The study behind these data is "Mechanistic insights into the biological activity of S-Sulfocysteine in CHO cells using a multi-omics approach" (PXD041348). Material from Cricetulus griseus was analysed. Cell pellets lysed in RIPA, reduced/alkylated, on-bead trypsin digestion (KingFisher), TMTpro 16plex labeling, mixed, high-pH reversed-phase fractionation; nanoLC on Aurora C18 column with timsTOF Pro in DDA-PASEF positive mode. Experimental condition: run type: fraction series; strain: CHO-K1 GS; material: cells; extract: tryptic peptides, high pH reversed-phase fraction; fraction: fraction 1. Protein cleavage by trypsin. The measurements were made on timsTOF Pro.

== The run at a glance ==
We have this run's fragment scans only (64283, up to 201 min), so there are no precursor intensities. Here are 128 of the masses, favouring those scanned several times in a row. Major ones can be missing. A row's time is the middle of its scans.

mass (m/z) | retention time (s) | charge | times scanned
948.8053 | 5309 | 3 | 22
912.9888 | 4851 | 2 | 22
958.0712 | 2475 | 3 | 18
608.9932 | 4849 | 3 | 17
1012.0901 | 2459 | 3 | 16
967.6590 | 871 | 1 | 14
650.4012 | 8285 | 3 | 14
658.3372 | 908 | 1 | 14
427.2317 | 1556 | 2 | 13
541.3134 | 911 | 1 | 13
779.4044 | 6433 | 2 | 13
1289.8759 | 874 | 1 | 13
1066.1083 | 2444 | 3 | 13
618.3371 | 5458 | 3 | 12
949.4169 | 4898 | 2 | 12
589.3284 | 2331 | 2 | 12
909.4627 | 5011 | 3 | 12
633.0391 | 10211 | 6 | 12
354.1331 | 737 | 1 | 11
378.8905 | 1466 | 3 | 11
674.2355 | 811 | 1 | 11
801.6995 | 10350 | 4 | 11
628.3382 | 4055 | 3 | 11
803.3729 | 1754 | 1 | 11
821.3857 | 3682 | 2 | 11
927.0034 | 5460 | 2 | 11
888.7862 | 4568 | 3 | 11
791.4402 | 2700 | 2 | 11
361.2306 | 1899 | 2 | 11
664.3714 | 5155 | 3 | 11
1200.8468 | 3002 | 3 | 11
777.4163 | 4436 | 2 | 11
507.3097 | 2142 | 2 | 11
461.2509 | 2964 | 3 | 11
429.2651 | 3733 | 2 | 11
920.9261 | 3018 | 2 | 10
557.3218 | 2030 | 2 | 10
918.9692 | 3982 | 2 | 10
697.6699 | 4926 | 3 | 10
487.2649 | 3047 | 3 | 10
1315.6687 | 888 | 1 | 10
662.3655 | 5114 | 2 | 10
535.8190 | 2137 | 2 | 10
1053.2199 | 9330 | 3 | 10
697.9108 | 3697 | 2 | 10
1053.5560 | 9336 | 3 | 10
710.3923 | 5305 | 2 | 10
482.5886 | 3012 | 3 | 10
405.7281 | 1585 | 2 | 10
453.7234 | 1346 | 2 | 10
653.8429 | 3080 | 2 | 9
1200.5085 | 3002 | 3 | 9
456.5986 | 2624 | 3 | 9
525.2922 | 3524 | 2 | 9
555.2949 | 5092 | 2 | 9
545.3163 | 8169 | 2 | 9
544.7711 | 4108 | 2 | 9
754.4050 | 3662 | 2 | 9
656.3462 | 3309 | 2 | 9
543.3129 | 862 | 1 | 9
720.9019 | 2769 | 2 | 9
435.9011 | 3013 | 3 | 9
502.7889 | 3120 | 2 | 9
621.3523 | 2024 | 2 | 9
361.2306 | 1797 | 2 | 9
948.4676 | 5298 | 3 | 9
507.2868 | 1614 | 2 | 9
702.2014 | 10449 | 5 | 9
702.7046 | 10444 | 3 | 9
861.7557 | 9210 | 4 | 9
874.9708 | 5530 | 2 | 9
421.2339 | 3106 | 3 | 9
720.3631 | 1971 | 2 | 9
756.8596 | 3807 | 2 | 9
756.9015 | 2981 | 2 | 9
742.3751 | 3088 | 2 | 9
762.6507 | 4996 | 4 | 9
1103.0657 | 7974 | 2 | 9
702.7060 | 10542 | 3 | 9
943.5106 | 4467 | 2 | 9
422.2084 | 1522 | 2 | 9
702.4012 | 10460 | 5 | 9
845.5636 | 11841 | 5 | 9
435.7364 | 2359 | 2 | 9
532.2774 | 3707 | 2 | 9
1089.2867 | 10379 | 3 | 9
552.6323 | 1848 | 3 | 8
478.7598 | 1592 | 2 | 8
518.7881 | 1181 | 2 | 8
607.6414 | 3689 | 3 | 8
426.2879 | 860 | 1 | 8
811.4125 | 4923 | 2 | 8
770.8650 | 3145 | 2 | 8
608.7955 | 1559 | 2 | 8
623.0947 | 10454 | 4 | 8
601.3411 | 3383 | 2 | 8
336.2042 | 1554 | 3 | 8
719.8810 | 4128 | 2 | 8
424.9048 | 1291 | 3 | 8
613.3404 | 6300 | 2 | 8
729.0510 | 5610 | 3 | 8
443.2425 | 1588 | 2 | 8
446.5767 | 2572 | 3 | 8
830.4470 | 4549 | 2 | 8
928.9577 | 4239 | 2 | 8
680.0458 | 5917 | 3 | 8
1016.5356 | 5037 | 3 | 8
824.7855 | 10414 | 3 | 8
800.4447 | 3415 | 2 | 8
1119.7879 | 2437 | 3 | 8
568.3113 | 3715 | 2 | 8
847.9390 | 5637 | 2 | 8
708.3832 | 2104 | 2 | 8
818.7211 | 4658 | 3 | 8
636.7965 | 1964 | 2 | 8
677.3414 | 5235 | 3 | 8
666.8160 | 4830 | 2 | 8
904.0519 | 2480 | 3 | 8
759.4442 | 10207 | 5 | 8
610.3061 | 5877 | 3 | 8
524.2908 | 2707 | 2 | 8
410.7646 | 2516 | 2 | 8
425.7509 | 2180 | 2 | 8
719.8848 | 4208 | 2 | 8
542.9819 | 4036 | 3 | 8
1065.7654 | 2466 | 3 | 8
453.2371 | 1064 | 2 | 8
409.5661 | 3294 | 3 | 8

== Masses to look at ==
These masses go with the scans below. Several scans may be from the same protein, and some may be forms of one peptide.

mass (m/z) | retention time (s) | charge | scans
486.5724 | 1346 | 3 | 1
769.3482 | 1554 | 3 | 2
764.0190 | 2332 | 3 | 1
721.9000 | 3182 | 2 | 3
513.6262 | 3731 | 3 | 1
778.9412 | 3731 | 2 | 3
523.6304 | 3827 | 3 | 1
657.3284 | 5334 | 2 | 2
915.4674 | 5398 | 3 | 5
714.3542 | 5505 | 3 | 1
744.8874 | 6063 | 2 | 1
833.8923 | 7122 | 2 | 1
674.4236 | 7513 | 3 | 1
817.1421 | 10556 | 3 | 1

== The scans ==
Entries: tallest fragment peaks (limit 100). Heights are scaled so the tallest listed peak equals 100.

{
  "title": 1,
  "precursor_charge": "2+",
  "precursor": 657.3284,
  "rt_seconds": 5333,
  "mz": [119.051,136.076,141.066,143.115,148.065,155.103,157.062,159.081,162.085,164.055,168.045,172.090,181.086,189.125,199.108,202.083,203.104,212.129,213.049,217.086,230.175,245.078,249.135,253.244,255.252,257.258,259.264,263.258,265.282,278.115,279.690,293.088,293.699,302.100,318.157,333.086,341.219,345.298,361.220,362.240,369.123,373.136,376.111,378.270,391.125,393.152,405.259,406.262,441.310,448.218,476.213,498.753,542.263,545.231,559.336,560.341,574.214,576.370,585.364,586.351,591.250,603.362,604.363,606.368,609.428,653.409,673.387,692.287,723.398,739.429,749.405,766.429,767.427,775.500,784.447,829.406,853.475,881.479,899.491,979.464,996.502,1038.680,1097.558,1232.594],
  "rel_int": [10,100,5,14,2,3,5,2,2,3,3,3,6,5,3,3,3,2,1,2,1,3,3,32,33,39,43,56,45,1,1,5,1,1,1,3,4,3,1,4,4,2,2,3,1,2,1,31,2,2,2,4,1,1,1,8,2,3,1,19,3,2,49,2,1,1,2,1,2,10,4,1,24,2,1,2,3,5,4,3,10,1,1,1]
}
Fragment matches:
- 189.13: y2 +GL
- 406.26: b1 +[+304.2071]-T
- 604.36: b3 +PT
- 767.43: b4 +Y
- 881.48: b5 +N
- 996.50: b6 +D
- 692.29: y6-H2O
- 586.35: b3-H2O
- 749.41: b4-H2O
- 979.46: b6-NH3
- 378.27: a1
- 576.37: a3
- 739.43: a4
- 853.48: a5
- 302.10: int(DEG)
- 476.21: int(PTYN)
- 136.08: immonium Y
First choice: [+304.2071]-TPTYNDEGL
Chance of being right: 98%
From: Ubiquinol-cytochrome-c reductase complex assembly factor 1 isoform X3 (LOC100754679, A0A9J7G822)

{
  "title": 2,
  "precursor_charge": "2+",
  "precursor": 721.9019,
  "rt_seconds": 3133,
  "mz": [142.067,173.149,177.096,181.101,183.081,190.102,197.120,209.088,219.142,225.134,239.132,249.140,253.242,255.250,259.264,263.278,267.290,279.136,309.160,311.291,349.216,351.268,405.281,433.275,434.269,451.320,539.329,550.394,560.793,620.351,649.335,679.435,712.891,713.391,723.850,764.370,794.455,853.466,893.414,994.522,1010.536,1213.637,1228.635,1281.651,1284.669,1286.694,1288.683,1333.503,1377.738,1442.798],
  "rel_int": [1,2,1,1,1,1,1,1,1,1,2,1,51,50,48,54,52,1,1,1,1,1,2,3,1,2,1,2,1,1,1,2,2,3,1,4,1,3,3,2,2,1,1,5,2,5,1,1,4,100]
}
Fragment matches:
- 451.32: y1 +K[+304.2071]
- 550.39: y2 +V
- 679.44: y3 +E
- 794.46: y4 +D
- 1010.54: y6 +ES
- 433.28: b1 +[+304.2071]-Q
- 649.34: b3 +ES
- 764.37: b4 +D
- 893.41: b5 +E
- 405.28: a1
- 712.89: p-H2O 2+
- 713.39: p-NH3 2+
- 1442.80: p
First choice: [+304.2071]-QESDEVK[+304.2071]
Chance of being right: 90%
From: U3 small nucleolar ribonucleoprotein protein MPP10 (Mphosph10, A0A061IAD5)

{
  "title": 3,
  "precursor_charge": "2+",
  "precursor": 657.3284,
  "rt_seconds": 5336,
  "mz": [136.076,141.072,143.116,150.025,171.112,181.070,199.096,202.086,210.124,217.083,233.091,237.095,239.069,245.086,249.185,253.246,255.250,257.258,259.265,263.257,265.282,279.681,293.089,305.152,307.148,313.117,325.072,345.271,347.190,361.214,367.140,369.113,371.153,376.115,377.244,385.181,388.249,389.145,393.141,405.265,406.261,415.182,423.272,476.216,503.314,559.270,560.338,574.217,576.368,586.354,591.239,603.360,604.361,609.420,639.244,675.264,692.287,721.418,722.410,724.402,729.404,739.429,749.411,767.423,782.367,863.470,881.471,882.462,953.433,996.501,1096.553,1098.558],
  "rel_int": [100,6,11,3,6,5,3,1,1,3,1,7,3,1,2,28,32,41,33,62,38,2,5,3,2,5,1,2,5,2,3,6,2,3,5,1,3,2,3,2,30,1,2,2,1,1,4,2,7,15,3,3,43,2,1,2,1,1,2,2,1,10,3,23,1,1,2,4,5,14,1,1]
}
The same precursor as scan 1 and at about the same time. The peaks in common include that scan's b1, b3, b4, b5 and b6.
Fragment matches:
- 406.26: b1 +[+304.2071]-T
- 503.31: b2 +P
- 604.36: b3 +T
- 767.42: b4 +Y
- 881.47: b5 +N
- 996.50: b6 +D
- 171.11: y2-H2O
- 415.18: y4-H2O
- 692.29: y6-H2O
- 586.35: b3-H2O
- 749.41: b4-H2O
- 576.37: a3
- 739.43: a4
- 393.14: int(YND)
- 476.22: int(PTYN)
- 591.24: int(PTYND)
- 136.08: immonium Y
First choice: [+304.2071]-TPTYNDEGL
Chance of being right: 98%
From: Ubiquinol-cytochrome-c reductase complex assembly factor 1 isoform X3 (LOC100754679, A0A9J7G822)

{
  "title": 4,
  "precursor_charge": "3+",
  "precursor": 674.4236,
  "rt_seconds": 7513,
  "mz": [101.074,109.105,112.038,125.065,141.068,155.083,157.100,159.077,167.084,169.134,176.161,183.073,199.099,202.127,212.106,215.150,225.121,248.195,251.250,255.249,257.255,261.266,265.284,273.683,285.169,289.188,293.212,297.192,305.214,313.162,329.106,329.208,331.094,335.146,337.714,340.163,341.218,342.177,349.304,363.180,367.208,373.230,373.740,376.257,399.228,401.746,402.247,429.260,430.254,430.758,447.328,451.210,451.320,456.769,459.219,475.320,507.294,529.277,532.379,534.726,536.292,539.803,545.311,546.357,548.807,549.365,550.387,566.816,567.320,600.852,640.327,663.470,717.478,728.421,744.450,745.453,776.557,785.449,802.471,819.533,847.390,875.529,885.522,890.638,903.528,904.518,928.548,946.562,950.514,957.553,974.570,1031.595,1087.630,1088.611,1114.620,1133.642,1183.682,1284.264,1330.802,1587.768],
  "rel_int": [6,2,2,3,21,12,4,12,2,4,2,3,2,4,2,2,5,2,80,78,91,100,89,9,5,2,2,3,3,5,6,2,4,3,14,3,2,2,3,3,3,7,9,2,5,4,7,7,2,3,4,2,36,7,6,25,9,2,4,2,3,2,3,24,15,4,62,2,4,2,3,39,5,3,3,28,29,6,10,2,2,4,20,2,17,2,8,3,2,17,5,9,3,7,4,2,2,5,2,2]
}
Fragment matches:
- 451.32: y1 +K[+304.2071]
- 550.39: y2 +V
- 663.47: y3 +I
- 776.56: y4 +L
- 376.26: b1 +[+304.2071]-A
- 475.32: b2 +V
- 546.36: b3 +A
- 745.45: b5 +QA
- 802.47: b6 +G
- 903.53: b7 +T
- 974.57: b8 +A
- 1031.60: b9 +G
- 532.38: y2-H2O
- 1330.80: y11-NH3
- 728.42: b5-NH3
- 785.45: b6-NH3
- 885.52: b7-H2O
- 1114.62: b10-H2O
- 447.33: a2
- 875.53: a7
- 946.56: a8
- 305.21: tag ion
First choice: [+304.2071]-AVAQAGTAGTLLIVK[+304.2071]
Chance of being right: 99%
From: Triokinase/FMN cyclase (Tkfc, G3II70)

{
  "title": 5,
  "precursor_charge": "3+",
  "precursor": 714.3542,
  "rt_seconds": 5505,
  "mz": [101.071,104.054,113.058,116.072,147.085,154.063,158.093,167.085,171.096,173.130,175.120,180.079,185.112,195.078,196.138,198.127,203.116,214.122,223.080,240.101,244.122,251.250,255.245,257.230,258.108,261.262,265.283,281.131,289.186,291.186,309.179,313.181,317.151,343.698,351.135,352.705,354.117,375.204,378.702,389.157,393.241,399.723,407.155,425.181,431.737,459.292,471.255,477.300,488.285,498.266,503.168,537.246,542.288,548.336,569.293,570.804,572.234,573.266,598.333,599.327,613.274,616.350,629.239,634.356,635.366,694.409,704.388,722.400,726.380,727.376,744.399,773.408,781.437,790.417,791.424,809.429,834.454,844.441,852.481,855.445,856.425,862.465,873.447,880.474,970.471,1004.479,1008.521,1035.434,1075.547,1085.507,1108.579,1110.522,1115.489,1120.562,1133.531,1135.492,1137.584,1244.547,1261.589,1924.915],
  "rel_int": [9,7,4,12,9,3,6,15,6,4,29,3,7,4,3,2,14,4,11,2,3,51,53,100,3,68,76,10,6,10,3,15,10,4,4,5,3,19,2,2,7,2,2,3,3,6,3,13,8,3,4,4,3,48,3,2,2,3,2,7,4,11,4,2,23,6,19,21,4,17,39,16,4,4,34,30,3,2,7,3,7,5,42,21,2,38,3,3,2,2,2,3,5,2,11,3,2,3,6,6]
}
Fragment matches:
- 175.12: y1 +R
- 375.20: y3 +AE
- 488.29: y4 +L
- 616.35: y5 +Q
- 744.40: y6 +Q
- 873.45: y7 +E
- 1004.48: y8 +M
- 1133.53: y9 +E
- 1261.59: y10 +Q
- 477.30: b2 +[+304.2071]-AT
- 548.34: b3 +A
- 635.37: b4 +S
- 722.40: b5 +S
- 809.43: b6 +S
- 880.47: b7 +A
- 1008.52: b8 +Q
- 1137.58: b9 +E
- 158.09: y1-NH3
- 471.26: y4-NH3
- 598.33: y5-H2O
- 726.38: y6-H2O
- 727.38: y6-NH3
- 855.45: y7-H2O
- 856.43: y7-NH3
- 1244.55: y10-NH3
- 459.29: b2-H2O
- 704.39: b5-H2O
- 791.42: b6-H2O
- 862.47: b7-H2O
- 1120.56: b9-NH3
- 694.41: a5
- 781.44: a6
- 852.48: a7
- 240.10: int(QE-H2O)
- 258.11: int(QE)
- 101.07: immonium Q
- 104.05: immonium M
First choice: [+304.2071]-ATASSSAQEMEQQLAER
Chance of being right: 99%
From: COP9 signalosome complex subunit 7b isoform X1 (Cops7b, A0A9J7F7T2)

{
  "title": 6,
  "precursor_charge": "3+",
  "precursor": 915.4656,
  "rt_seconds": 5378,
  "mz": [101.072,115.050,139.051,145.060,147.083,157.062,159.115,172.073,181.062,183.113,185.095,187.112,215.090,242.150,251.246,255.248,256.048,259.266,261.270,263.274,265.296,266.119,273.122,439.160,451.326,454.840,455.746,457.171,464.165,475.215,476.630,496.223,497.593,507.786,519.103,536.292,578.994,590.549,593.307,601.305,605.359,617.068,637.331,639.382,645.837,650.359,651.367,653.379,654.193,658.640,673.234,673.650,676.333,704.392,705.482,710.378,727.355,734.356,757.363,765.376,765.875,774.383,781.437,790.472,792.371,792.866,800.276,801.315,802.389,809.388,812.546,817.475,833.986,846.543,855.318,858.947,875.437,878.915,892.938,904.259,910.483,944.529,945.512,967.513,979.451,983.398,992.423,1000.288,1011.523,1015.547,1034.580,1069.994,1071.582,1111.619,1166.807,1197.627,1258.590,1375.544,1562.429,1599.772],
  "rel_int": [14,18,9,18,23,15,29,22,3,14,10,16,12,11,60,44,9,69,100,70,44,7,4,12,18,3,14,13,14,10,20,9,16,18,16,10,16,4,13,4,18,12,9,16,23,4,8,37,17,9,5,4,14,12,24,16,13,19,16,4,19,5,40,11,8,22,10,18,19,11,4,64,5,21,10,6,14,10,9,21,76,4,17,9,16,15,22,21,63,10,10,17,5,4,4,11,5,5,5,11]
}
Fragment matches: nothing assigned
First choice: not identified

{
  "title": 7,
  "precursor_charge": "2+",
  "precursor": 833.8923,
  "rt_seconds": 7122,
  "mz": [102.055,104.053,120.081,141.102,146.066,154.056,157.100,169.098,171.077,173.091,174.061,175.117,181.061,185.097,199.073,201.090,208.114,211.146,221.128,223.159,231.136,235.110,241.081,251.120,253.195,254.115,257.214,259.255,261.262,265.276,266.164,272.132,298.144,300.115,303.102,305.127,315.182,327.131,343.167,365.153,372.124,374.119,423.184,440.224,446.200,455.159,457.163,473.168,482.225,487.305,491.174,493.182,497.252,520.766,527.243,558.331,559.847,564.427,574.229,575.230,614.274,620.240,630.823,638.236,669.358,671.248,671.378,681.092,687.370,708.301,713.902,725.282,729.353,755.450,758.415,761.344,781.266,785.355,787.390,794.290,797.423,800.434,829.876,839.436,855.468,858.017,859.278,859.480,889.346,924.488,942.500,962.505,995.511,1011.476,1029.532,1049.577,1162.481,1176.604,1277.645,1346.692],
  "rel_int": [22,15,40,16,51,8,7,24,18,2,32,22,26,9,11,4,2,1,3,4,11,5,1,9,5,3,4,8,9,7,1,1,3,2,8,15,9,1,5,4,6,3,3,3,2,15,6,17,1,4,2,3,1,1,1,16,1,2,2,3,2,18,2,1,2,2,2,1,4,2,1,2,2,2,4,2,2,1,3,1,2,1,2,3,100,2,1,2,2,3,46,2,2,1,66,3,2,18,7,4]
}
Fragment matches:
- 175.12: y1 +R
- 487.31: y4 +ALQ
- 558.33: y5 +A
- 687.37: y6 +E
- 758.42: y7 +A
- 855.47: y8 +P
- 942.50: y9 +S
- 1029.53: y10 +S
- 1176.60: y11 +F
- 1277.65: y12 +T
- 174.06: b1 +[+42.0106]-M
- 303.10: b2 +E
- 491.17: b4 +ST
- 725.28: b6 +FS
- 669.36: y6-H2O
- 924.49: y9-H2O
- 630.82: y12-NH3 2+
- 1346.69: y13-H2O
- 372.12: b3-H2O
- 473.17: b4-H2O
- 620.24: b5-H2O
- 794.29: b7-H2O
- 1162.48: b11-H2O
- 146.07: a1
- 141.10: int(PA-CO)
- 169.10: int(PA)
- 235.11: int(FS)
- 423.18: int(STFS)
- 102.06: immonium E
- 104.05: immonium M
- 120.08: immonium F
First choice: [+42.0106]-MESTFSSPAEAALQR
Chance of being right: 99%
From: 2-(3-amino-3-carboxypropyl)histidine synthase subunit 2 (DPH2, Q002B5)

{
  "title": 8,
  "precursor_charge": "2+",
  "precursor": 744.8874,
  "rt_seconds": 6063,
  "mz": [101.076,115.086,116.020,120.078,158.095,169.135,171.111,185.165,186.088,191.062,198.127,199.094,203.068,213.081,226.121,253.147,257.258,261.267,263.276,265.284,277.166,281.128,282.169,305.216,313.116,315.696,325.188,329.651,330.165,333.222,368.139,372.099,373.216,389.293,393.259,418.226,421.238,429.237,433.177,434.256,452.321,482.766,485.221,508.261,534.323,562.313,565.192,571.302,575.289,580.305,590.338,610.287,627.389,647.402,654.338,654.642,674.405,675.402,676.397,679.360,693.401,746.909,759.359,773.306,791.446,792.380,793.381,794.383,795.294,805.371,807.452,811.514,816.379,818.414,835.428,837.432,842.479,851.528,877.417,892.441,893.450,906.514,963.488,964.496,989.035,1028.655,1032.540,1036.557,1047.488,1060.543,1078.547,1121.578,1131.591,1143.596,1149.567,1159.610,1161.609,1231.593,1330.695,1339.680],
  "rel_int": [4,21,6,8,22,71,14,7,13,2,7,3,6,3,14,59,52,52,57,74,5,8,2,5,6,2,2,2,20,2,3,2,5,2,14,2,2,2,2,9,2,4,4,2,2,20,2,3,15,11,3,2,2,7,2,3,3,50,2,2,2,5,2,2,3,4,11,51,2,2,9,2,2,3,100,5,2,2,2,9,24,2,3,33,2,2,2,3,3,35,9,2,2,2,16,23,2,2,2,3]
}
Fragment matches:
- 330.17: y3 +PVD
- 429.24: y4 +V
- 654.34: y6 +PQ
- 434.26: b1 +[+304.2071]-E
- 562.31: b2 +Q
- 675.40: b3 +I
- 835.43: b4 +C[+57.0215]
- 1060.54: b6 +PQ
- 1159.61: b7 +V
- 818.41: b4-NH3
- 534.32: a2
- 647.40: a3
- 1032.54: a6
- 325.19: int(PQV)
- 305.22: tag ion
First choice: [+304.2071]-EQIC[+57.0215]PQVPVD
Chance of being right: 95%
From: 5-formyltetrahydrofolate cyclo-ligase (Mthfs, G3GTB3)

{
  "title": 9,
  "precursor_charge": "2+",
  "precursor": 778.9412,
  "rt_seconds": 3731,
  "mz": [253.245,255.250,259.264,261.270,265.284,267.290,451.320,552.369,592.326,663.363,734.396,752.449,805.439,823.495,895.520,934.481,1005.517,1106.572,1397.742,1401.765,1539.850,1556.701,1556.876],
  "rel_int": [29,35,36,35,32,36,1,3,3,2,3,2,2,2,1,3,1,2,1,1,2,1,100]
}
Fragment matches:
- 451.32: y1 +K[+304.2071]
- 552.37: y2 +T
- 752.45: y4 +EA
- 592.33: b3 +[+304.2071]-SAE
- 663.36: b4 +A
- 734.40: b5 +A
- 805.44: b6 +A
- 934.48: b7 +E
- 1005.52: b8 +A
- 1106.57: b9 +T
- 1556.88: p
First choice: [+304.2071]-SAEAAAEATK[+304.2071]
Chance of being right: 90%
From: Triokinase/FMN cyclase (Tkfc, G3II70)

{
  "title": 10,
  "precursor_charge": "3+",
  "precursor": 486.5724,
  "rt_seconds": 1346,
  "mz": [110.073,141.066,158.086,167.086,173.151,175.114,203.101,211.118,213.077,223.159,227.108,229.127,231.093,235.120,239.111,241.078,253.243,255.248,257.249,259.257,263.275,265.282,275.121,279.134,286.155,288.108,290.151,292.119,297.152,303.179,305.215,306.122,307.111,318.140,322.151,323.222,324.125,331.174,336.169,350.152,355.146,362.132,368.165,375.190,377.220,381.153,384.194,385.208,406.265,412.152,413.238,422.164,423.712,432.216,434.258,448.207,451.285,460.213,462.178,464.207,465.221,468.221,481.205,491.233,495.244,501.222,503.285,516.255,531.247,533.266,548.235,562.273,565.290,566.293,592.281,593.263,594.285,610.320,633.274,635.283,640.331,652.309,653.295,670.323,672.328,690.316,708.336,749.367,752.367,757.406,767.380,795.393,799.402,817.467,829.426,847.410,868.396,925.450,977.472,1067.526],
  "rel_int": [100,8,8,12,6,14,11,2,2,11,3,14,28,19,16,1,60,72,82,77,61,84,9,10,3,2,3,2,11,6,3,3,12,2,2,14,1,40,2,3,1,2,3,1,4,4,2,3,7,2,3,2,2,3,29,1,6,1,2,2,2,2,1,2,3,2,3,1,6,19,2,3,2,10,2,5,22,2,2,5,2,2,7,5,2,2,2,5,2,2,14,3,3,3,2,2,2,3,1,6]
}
Fragment matches:
- 303.18: y2 +QR
- 432.22: y3 +E
- 533.27: y4 +T
- 670.32: y5 +H
- 767.38: y6 +P
- 384.19: y6 2+
- 434.26: b1 +[+304.2071]-E
- 594.29: b2 +C[+57.0215]
- 925.45: b5 +PPH
- 286.16: y2-NH3
- 652.31: y5-H2O
- 653.30: y5-NH3
- 749.37: y6-H2O
- 375.19: y6-H2O 2+
- 847.41: y7-NH3
- 423.71: y7-H2O 2+
- 406.27: a1
- 566.29: a2
- 593.26: int(PHTEQ)
- 690.32: int(PPHTEQ)
- 110.07: immonium H
- 305.22: tag ion
First choice: [+304.2071]-EC[+57.0215]PPHTEQR
Chance of being right: 99%
From: COP9 signalosome complex subunit 7b isoform X1 (Cops7b, A0A9J7F7T2)

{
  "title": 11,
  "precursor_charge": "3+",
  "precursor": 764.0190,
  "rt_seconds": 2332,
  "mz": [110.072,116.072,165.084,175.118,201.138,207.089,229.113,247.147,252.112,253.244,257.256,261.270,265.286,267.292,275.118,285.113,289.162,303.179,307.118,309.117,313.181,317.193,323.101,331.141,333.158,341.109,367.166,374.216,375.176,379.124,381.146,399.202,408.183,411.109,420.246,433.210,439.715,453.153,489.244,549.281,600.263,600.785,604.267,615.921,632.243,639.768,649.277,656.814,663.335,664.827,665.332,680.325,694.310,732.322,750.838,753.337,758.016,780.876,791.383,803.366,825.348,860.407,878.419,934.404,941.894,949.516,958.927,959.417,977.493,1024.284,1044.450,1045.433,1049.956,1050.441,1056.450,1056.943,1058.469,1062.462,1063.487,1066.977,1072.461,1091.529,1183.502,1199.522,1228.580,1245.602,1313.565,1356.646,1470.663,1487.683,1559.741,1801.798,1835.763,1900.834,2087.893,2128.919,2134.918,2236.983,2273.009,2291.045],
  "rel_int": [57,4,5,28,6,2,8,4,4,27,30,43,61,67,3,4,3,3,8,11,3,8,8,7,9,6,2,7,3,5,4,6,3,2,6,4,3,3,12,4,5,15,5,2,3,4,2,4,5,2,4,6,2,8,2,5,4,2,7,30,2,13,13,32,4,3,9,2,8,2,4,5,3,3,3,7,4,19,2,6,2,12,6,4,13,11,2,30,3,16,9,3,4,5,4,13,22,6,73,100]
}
Fragment matches:
- 175.12: y1 +R
- 303.18: y2 +Q
- 374.22: y3 +A
- 489.24: y4 +D
- 604.27: y5 +D
- 732.32: y6 +Q
- 803.37: y7 +A
- 934.40: y8 +M
- 1062.46: y9 +Q
- 1199.52: y10 +H
- 600.26: y10 2+
- 1313.57: y11 +N
- 420.25: b1 +[+304.2071]-D
- 549.28: b2 +E
- 663.34: b3 +N
- 791.38: b4 +Q
- 878.42: b5 +S
- 977.49: b6 +V
- 1091.53: b7 +N
- 1228.58: b8 +H
- 1356.65: b9 +Q
- 1487.68: b10 +M
- 1801.80: b13 +AQD
- 958.93: b14 2+ +D
- 1058.47: b16 2+ +AQ
- 1044.45: y9-H2O
- 1045.43: y9-NH3
- 860.41: b5-H2O
- 1470.66: b10-NH3
- 1049.96: b16-NH3 2+
- 758.02: p-H2O 3+
- 331.14: int(QMA)
- 110.07: immonium H
First choice: [+304.2071]-DENQSVNHQMAQDDAQR
Chance of being right: 99%
From: Annexin (Anxa7, A0A8C2M2V3)

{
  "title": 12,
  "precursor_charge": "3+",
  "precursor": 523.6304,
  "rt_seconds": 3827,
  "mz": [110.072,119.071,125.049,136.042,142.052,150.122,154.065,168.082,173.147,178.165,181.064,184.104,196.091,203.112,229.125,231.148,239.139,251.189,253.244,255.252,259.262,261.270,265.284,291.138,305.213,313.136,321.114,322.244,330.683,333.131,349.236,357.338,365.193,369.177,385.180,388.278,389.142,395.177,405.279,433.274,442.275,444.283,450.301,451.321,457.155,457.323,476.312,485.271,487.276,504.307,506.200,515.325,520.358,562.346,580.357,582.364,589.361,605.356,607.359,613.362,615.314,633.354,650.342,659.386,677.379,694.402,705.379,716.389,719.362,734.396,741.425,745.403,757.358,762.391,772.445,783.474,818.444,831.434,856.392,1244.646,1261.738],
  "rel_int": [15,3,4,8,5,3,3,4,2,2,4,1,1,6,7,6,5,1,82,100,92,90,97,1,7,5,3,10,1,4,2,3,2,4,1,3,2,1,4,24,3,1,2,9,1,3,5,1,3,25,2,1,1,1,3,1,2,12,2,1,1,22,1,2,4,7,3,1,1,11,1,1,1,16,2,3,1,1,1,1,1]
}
Fragment matches:
- 451.32: y1 +K[+304.2071]
- 580.36: y2 +E
- 694.40: y3 +N
- 433.27: b1 +[+304.2071]-Q
- 504.31: b2 +A
- 633.35: b3 +E
- 762.39: b4 +E
- 562.35: y2-H2O
- 677.38: y3-NH3
- 487.28: b2-NH3
- 405.28: a1
- 476.31: a2
- 605.36: a3
- 734.40: a4
- 305.21: tag ion
First choice: [+304.2071]-QAEELNEK[+304.2071]
Chance of being right: 99%
From: ATP-dependent DNA helicase (Recql, G3HH18)

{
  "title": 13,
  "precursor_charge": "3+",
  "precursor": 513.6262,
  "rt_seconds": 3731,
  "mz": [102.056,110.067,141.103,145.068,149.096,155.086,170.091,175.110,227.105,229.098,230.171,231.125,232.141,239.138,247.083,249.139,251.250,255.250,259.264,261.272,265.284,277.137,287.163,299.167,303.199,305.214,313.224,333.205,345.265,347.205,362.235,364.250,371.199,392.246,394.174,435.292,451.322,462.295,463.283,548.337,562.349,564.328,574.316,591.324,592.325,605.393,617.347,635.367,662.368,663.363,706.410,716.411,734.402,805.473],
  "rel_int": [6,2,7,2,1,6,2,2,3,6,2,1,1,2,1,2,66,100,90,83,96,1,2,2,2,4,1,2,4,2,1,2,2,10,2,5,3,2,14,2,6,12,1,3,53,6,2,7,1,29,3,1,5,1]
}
Relative to scan 9, this peptide measures about 18.01 Da lighter. Recurring here: scan 9's b3, b4, b5 and y1.
Fragment matches:
- 451.32: y1 +K[+304.2071]
- 605.39: y3 +AT[-18.0106]
- 303.20: y3 2+
- 805.47: y5 +AE
- 574.32: y9 2+
- 392.25: b1 +[+304.2071]-S
- 463.28: b2 +A
- 592.33: b3 +E
- 663.36: b4 +A
- 734.40: b5 +A
- 364.25: a1
- 435.29: a2
- 564.33: a3
- 635.37: a4
- 102.06: immonium E
- 305.21: tag ion
First choice: [+304.2071]-SAEAAAEAT[-18.0106]K[+304.2071]
Chance of being right: 85%
From: Triokinase/FMN cyclase (Tkfc, G3II70)

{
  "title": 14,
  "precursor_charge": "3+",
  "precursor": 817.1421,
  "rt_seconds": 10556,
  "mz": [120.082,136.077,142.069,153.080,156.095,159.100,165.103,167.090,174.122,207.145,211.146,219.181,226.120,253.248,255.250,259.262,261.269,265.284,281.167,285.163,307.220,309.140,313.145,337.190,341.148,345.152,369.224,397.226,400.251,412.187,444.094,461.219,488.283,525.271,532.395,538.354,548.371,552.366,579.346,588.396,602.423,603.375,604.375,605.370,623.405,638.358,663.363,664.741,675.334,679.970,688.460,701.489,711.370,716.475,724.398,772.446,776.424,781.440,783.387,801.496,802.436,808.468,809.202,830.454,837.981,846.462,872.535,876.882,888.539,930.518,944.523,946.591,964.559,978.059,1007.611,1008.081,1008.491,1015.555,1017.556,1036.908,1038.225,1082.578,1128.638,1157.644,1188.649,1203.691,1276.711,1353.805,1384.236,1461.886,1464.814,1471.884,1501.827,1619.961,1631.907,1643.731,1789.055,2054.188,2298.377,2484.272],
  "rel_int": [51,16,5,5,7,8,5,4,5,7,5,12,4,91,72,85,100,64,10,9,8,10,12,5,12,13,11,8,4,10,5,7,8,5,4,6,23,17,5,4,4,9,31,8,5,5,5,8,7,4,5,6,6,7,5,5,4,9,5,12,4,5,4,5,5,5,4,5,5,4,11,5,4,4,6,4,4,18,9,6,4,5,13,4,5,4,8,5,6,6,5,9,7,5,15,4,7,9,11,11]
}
Fragment matches: nothing assigned
First choice: no confident match

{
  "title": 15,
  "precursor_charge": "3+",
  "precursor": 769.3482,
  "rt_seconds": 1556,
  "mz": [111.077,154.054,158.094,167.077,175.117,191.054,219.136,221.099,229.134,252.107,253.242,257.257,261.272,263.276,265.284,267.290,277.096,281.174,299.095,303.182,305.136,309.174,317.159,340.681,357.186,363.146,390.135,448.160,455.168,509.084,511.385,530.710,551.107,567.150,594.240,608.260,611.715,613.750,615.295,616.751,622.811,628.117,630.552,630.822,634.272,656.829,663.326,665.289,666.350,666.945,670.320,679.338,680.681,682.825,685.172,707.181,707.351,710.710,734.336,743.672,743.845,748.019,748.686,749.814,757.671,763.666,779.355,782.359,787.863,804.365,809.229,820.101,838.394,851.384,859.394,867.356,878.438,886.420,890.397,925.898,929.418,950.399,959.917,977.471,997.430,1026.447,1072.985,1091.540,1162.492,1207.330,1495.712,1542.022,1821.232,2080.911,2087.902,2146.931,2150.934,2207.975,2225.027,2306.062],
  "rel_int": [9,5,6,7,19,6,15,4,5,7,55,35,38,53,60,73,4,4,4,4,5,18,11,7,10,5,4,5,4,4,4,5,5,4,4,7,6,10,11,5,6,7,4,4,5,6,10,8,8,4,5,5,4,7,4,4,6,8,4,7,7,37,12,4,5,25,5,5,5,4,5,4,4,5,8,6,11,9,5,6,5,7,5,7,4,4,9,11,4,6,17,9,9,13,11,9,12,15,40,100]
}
Against scan 11, the neutral mass is about 15.99 Da heavier. Recurring here: scan 11's b3, b6, b7, y1 and y2. Moved by the same mass, divided by the ion's charge: scan 11's y8 to 950.40, y10 2+ to 608.26.
Fragment matches:
- 175.12: y1 +R
- 303.18: y2 +Q
- 950.40: y8
- 608.26: y10 2+ +HQ
- 665.29: y11 2+ +N
- 663.33: b3 +[+304.2071]-DEN
- 977.47: b6 +QSV
- 1091.54: b7 +N
- 787.86: b11 2+
- 158.09: y1-NH3
- 357.19: y3-NH3
- 749.81: y13-NH3 2+
- 670.32: b9-NH3 2+
- 743.85: b10-NH3 2+
- 779.36: b11-NH3 2+
- 748.02: p-CH4SO 3+
- 763.67: p-NH3 3+
First choice: [+304.2071]-DENQSVNHQM[+15.9949]AQDDAQR
Chance of being right: 90%
From: Annexin (Anxa7, A0A8C2M2V3)

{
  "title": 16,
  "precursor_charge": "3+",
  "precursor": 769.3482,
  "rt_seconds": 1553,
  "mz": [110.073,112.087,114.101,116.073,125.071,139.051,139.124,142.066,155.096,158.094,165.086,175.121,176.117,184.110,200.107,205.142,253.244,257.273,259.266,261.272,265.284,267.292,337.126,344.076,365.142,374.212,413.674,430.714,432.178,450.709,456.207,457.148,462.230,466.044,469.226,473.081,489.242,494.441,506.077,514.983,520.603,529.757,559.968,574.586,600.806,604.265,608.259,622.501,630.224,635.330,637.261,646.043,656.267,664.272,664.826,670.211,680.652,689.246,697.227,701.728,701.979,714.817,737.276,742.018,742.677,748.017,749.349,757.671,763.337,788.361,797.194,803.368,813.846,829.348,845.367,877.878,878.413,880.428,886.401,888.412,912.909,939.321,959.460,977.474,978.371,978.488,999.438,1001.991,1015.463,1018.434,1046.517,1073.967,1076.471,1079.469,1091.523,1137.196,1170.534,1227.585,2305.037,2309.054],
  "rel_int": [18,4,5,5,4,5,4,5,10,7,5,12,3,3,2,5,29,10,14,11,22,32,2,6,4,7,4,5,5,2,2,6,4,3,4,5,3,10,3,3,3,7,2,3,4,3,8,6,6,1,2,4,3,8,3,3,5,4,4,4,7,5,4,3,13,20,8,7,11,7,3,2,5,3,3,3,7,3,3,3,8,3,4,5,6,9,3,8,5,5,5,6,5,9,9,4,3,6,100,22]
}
The same precursor as scan 15 and at about the same time. Recurring here: that scan's b6, b7, y1 and y10 2+.
Fragment matches:
- 175.12: y1 +R
- 374.21: y3 +AQ
- 489.24: y4 +D
- 604.27: y5 +D
- 803.37: y7 +AQ
- 608.26: y10 2+ +HQM[+15.9949]
- 714.82: y12 2+ +VN
- 878.41: b5
- 977.47: b6 +V
- 1091.52: b7 +N
- 158.09: y1-NH3
- 886.40: y8-CH4SO
- 656.27: y11-H2O 2+
- 813.85: y14-NH3 2+
- 959.46: b6-H2O
- 635.33: a3
- 748.02: p-CH4SO 3+
- 763.34: p-H2O 3+
- 110.07: immonium H
- 112.09: immonium R-NH3
First choice: [+304.2071]-DENQSVNHQM[+15.9949]AQDDAQR
Chance of being right: 99%
From: Annexin (Anxa7, A0A8C2M2V3)

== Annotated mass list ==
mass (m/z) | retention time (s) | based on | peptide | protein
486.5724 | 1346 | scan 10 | [+304.2071]-EC[+57.0215]PPHTEQR | Cops7b
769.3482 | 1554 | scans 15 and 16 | [+304.2071]-DENQSVNHQM[+15.9949]AQDDAQR | Anxa7
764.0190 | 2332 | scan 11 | [+304.2071]-DENQSVNHQMAQDDAQR | Anxa7
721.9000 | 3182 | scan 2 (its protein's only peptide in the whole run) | [+304.2071]-QESDEVK[+304.2071] | Mphosph10 (rests on one peptide)
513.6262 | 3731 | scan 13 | [+304.2071]-SAEAAAEAT[-18.0106]K[+304.2071] | Tkfc
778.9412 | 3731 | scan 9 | [+304.2071]-SAEAAAEATK[+304.2071] | Tkfc
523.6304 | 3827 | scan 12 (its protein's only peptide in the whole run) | [+304.2071]-QAEELNEK[+304.2071] | Recql (rests on one peptide)
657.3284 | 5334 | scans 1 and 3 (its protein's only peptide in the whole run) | [+304.2071]-TPTYNDEGL | Ubiquinol-cytochrome-c reductase complex assembly factor 1 isoform X3 (A0A9J7G822) (rests on one peptide)
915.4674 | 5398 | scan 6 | no label | -
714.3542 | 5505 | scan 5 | [+304.2071]-ATASSSAQEMEQQLAER | Cops7b
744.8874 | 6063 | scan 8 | [+304.2071]-EQIC[+57.0215]PQVPVD | Mthfs
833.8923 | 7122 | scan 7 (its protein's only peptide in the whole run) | [+42.0106]-MESTFSSPAEAALQR | DPH2 (rests on one peptide)
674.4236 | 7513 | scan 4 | [+304.2071]-AVAQAGTAGTLLIVK[+304.2071] | Tkfc
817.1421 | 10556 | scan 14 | no label | -

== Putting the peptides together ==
- Scans 4, 9 and 13: 2 peptides of Triokinase/FMN cyclase (Tkfc, G3II70). These scans cover residues 95-109 and 526-535 of its 578 residues.
- Scans 5 and 10: 2 peptides of COP9 signalosome complex subunit 7b isoform X1 (Cops7b, A0A9J7F7T2). These scans cover residues 237-262 of its 279 residues.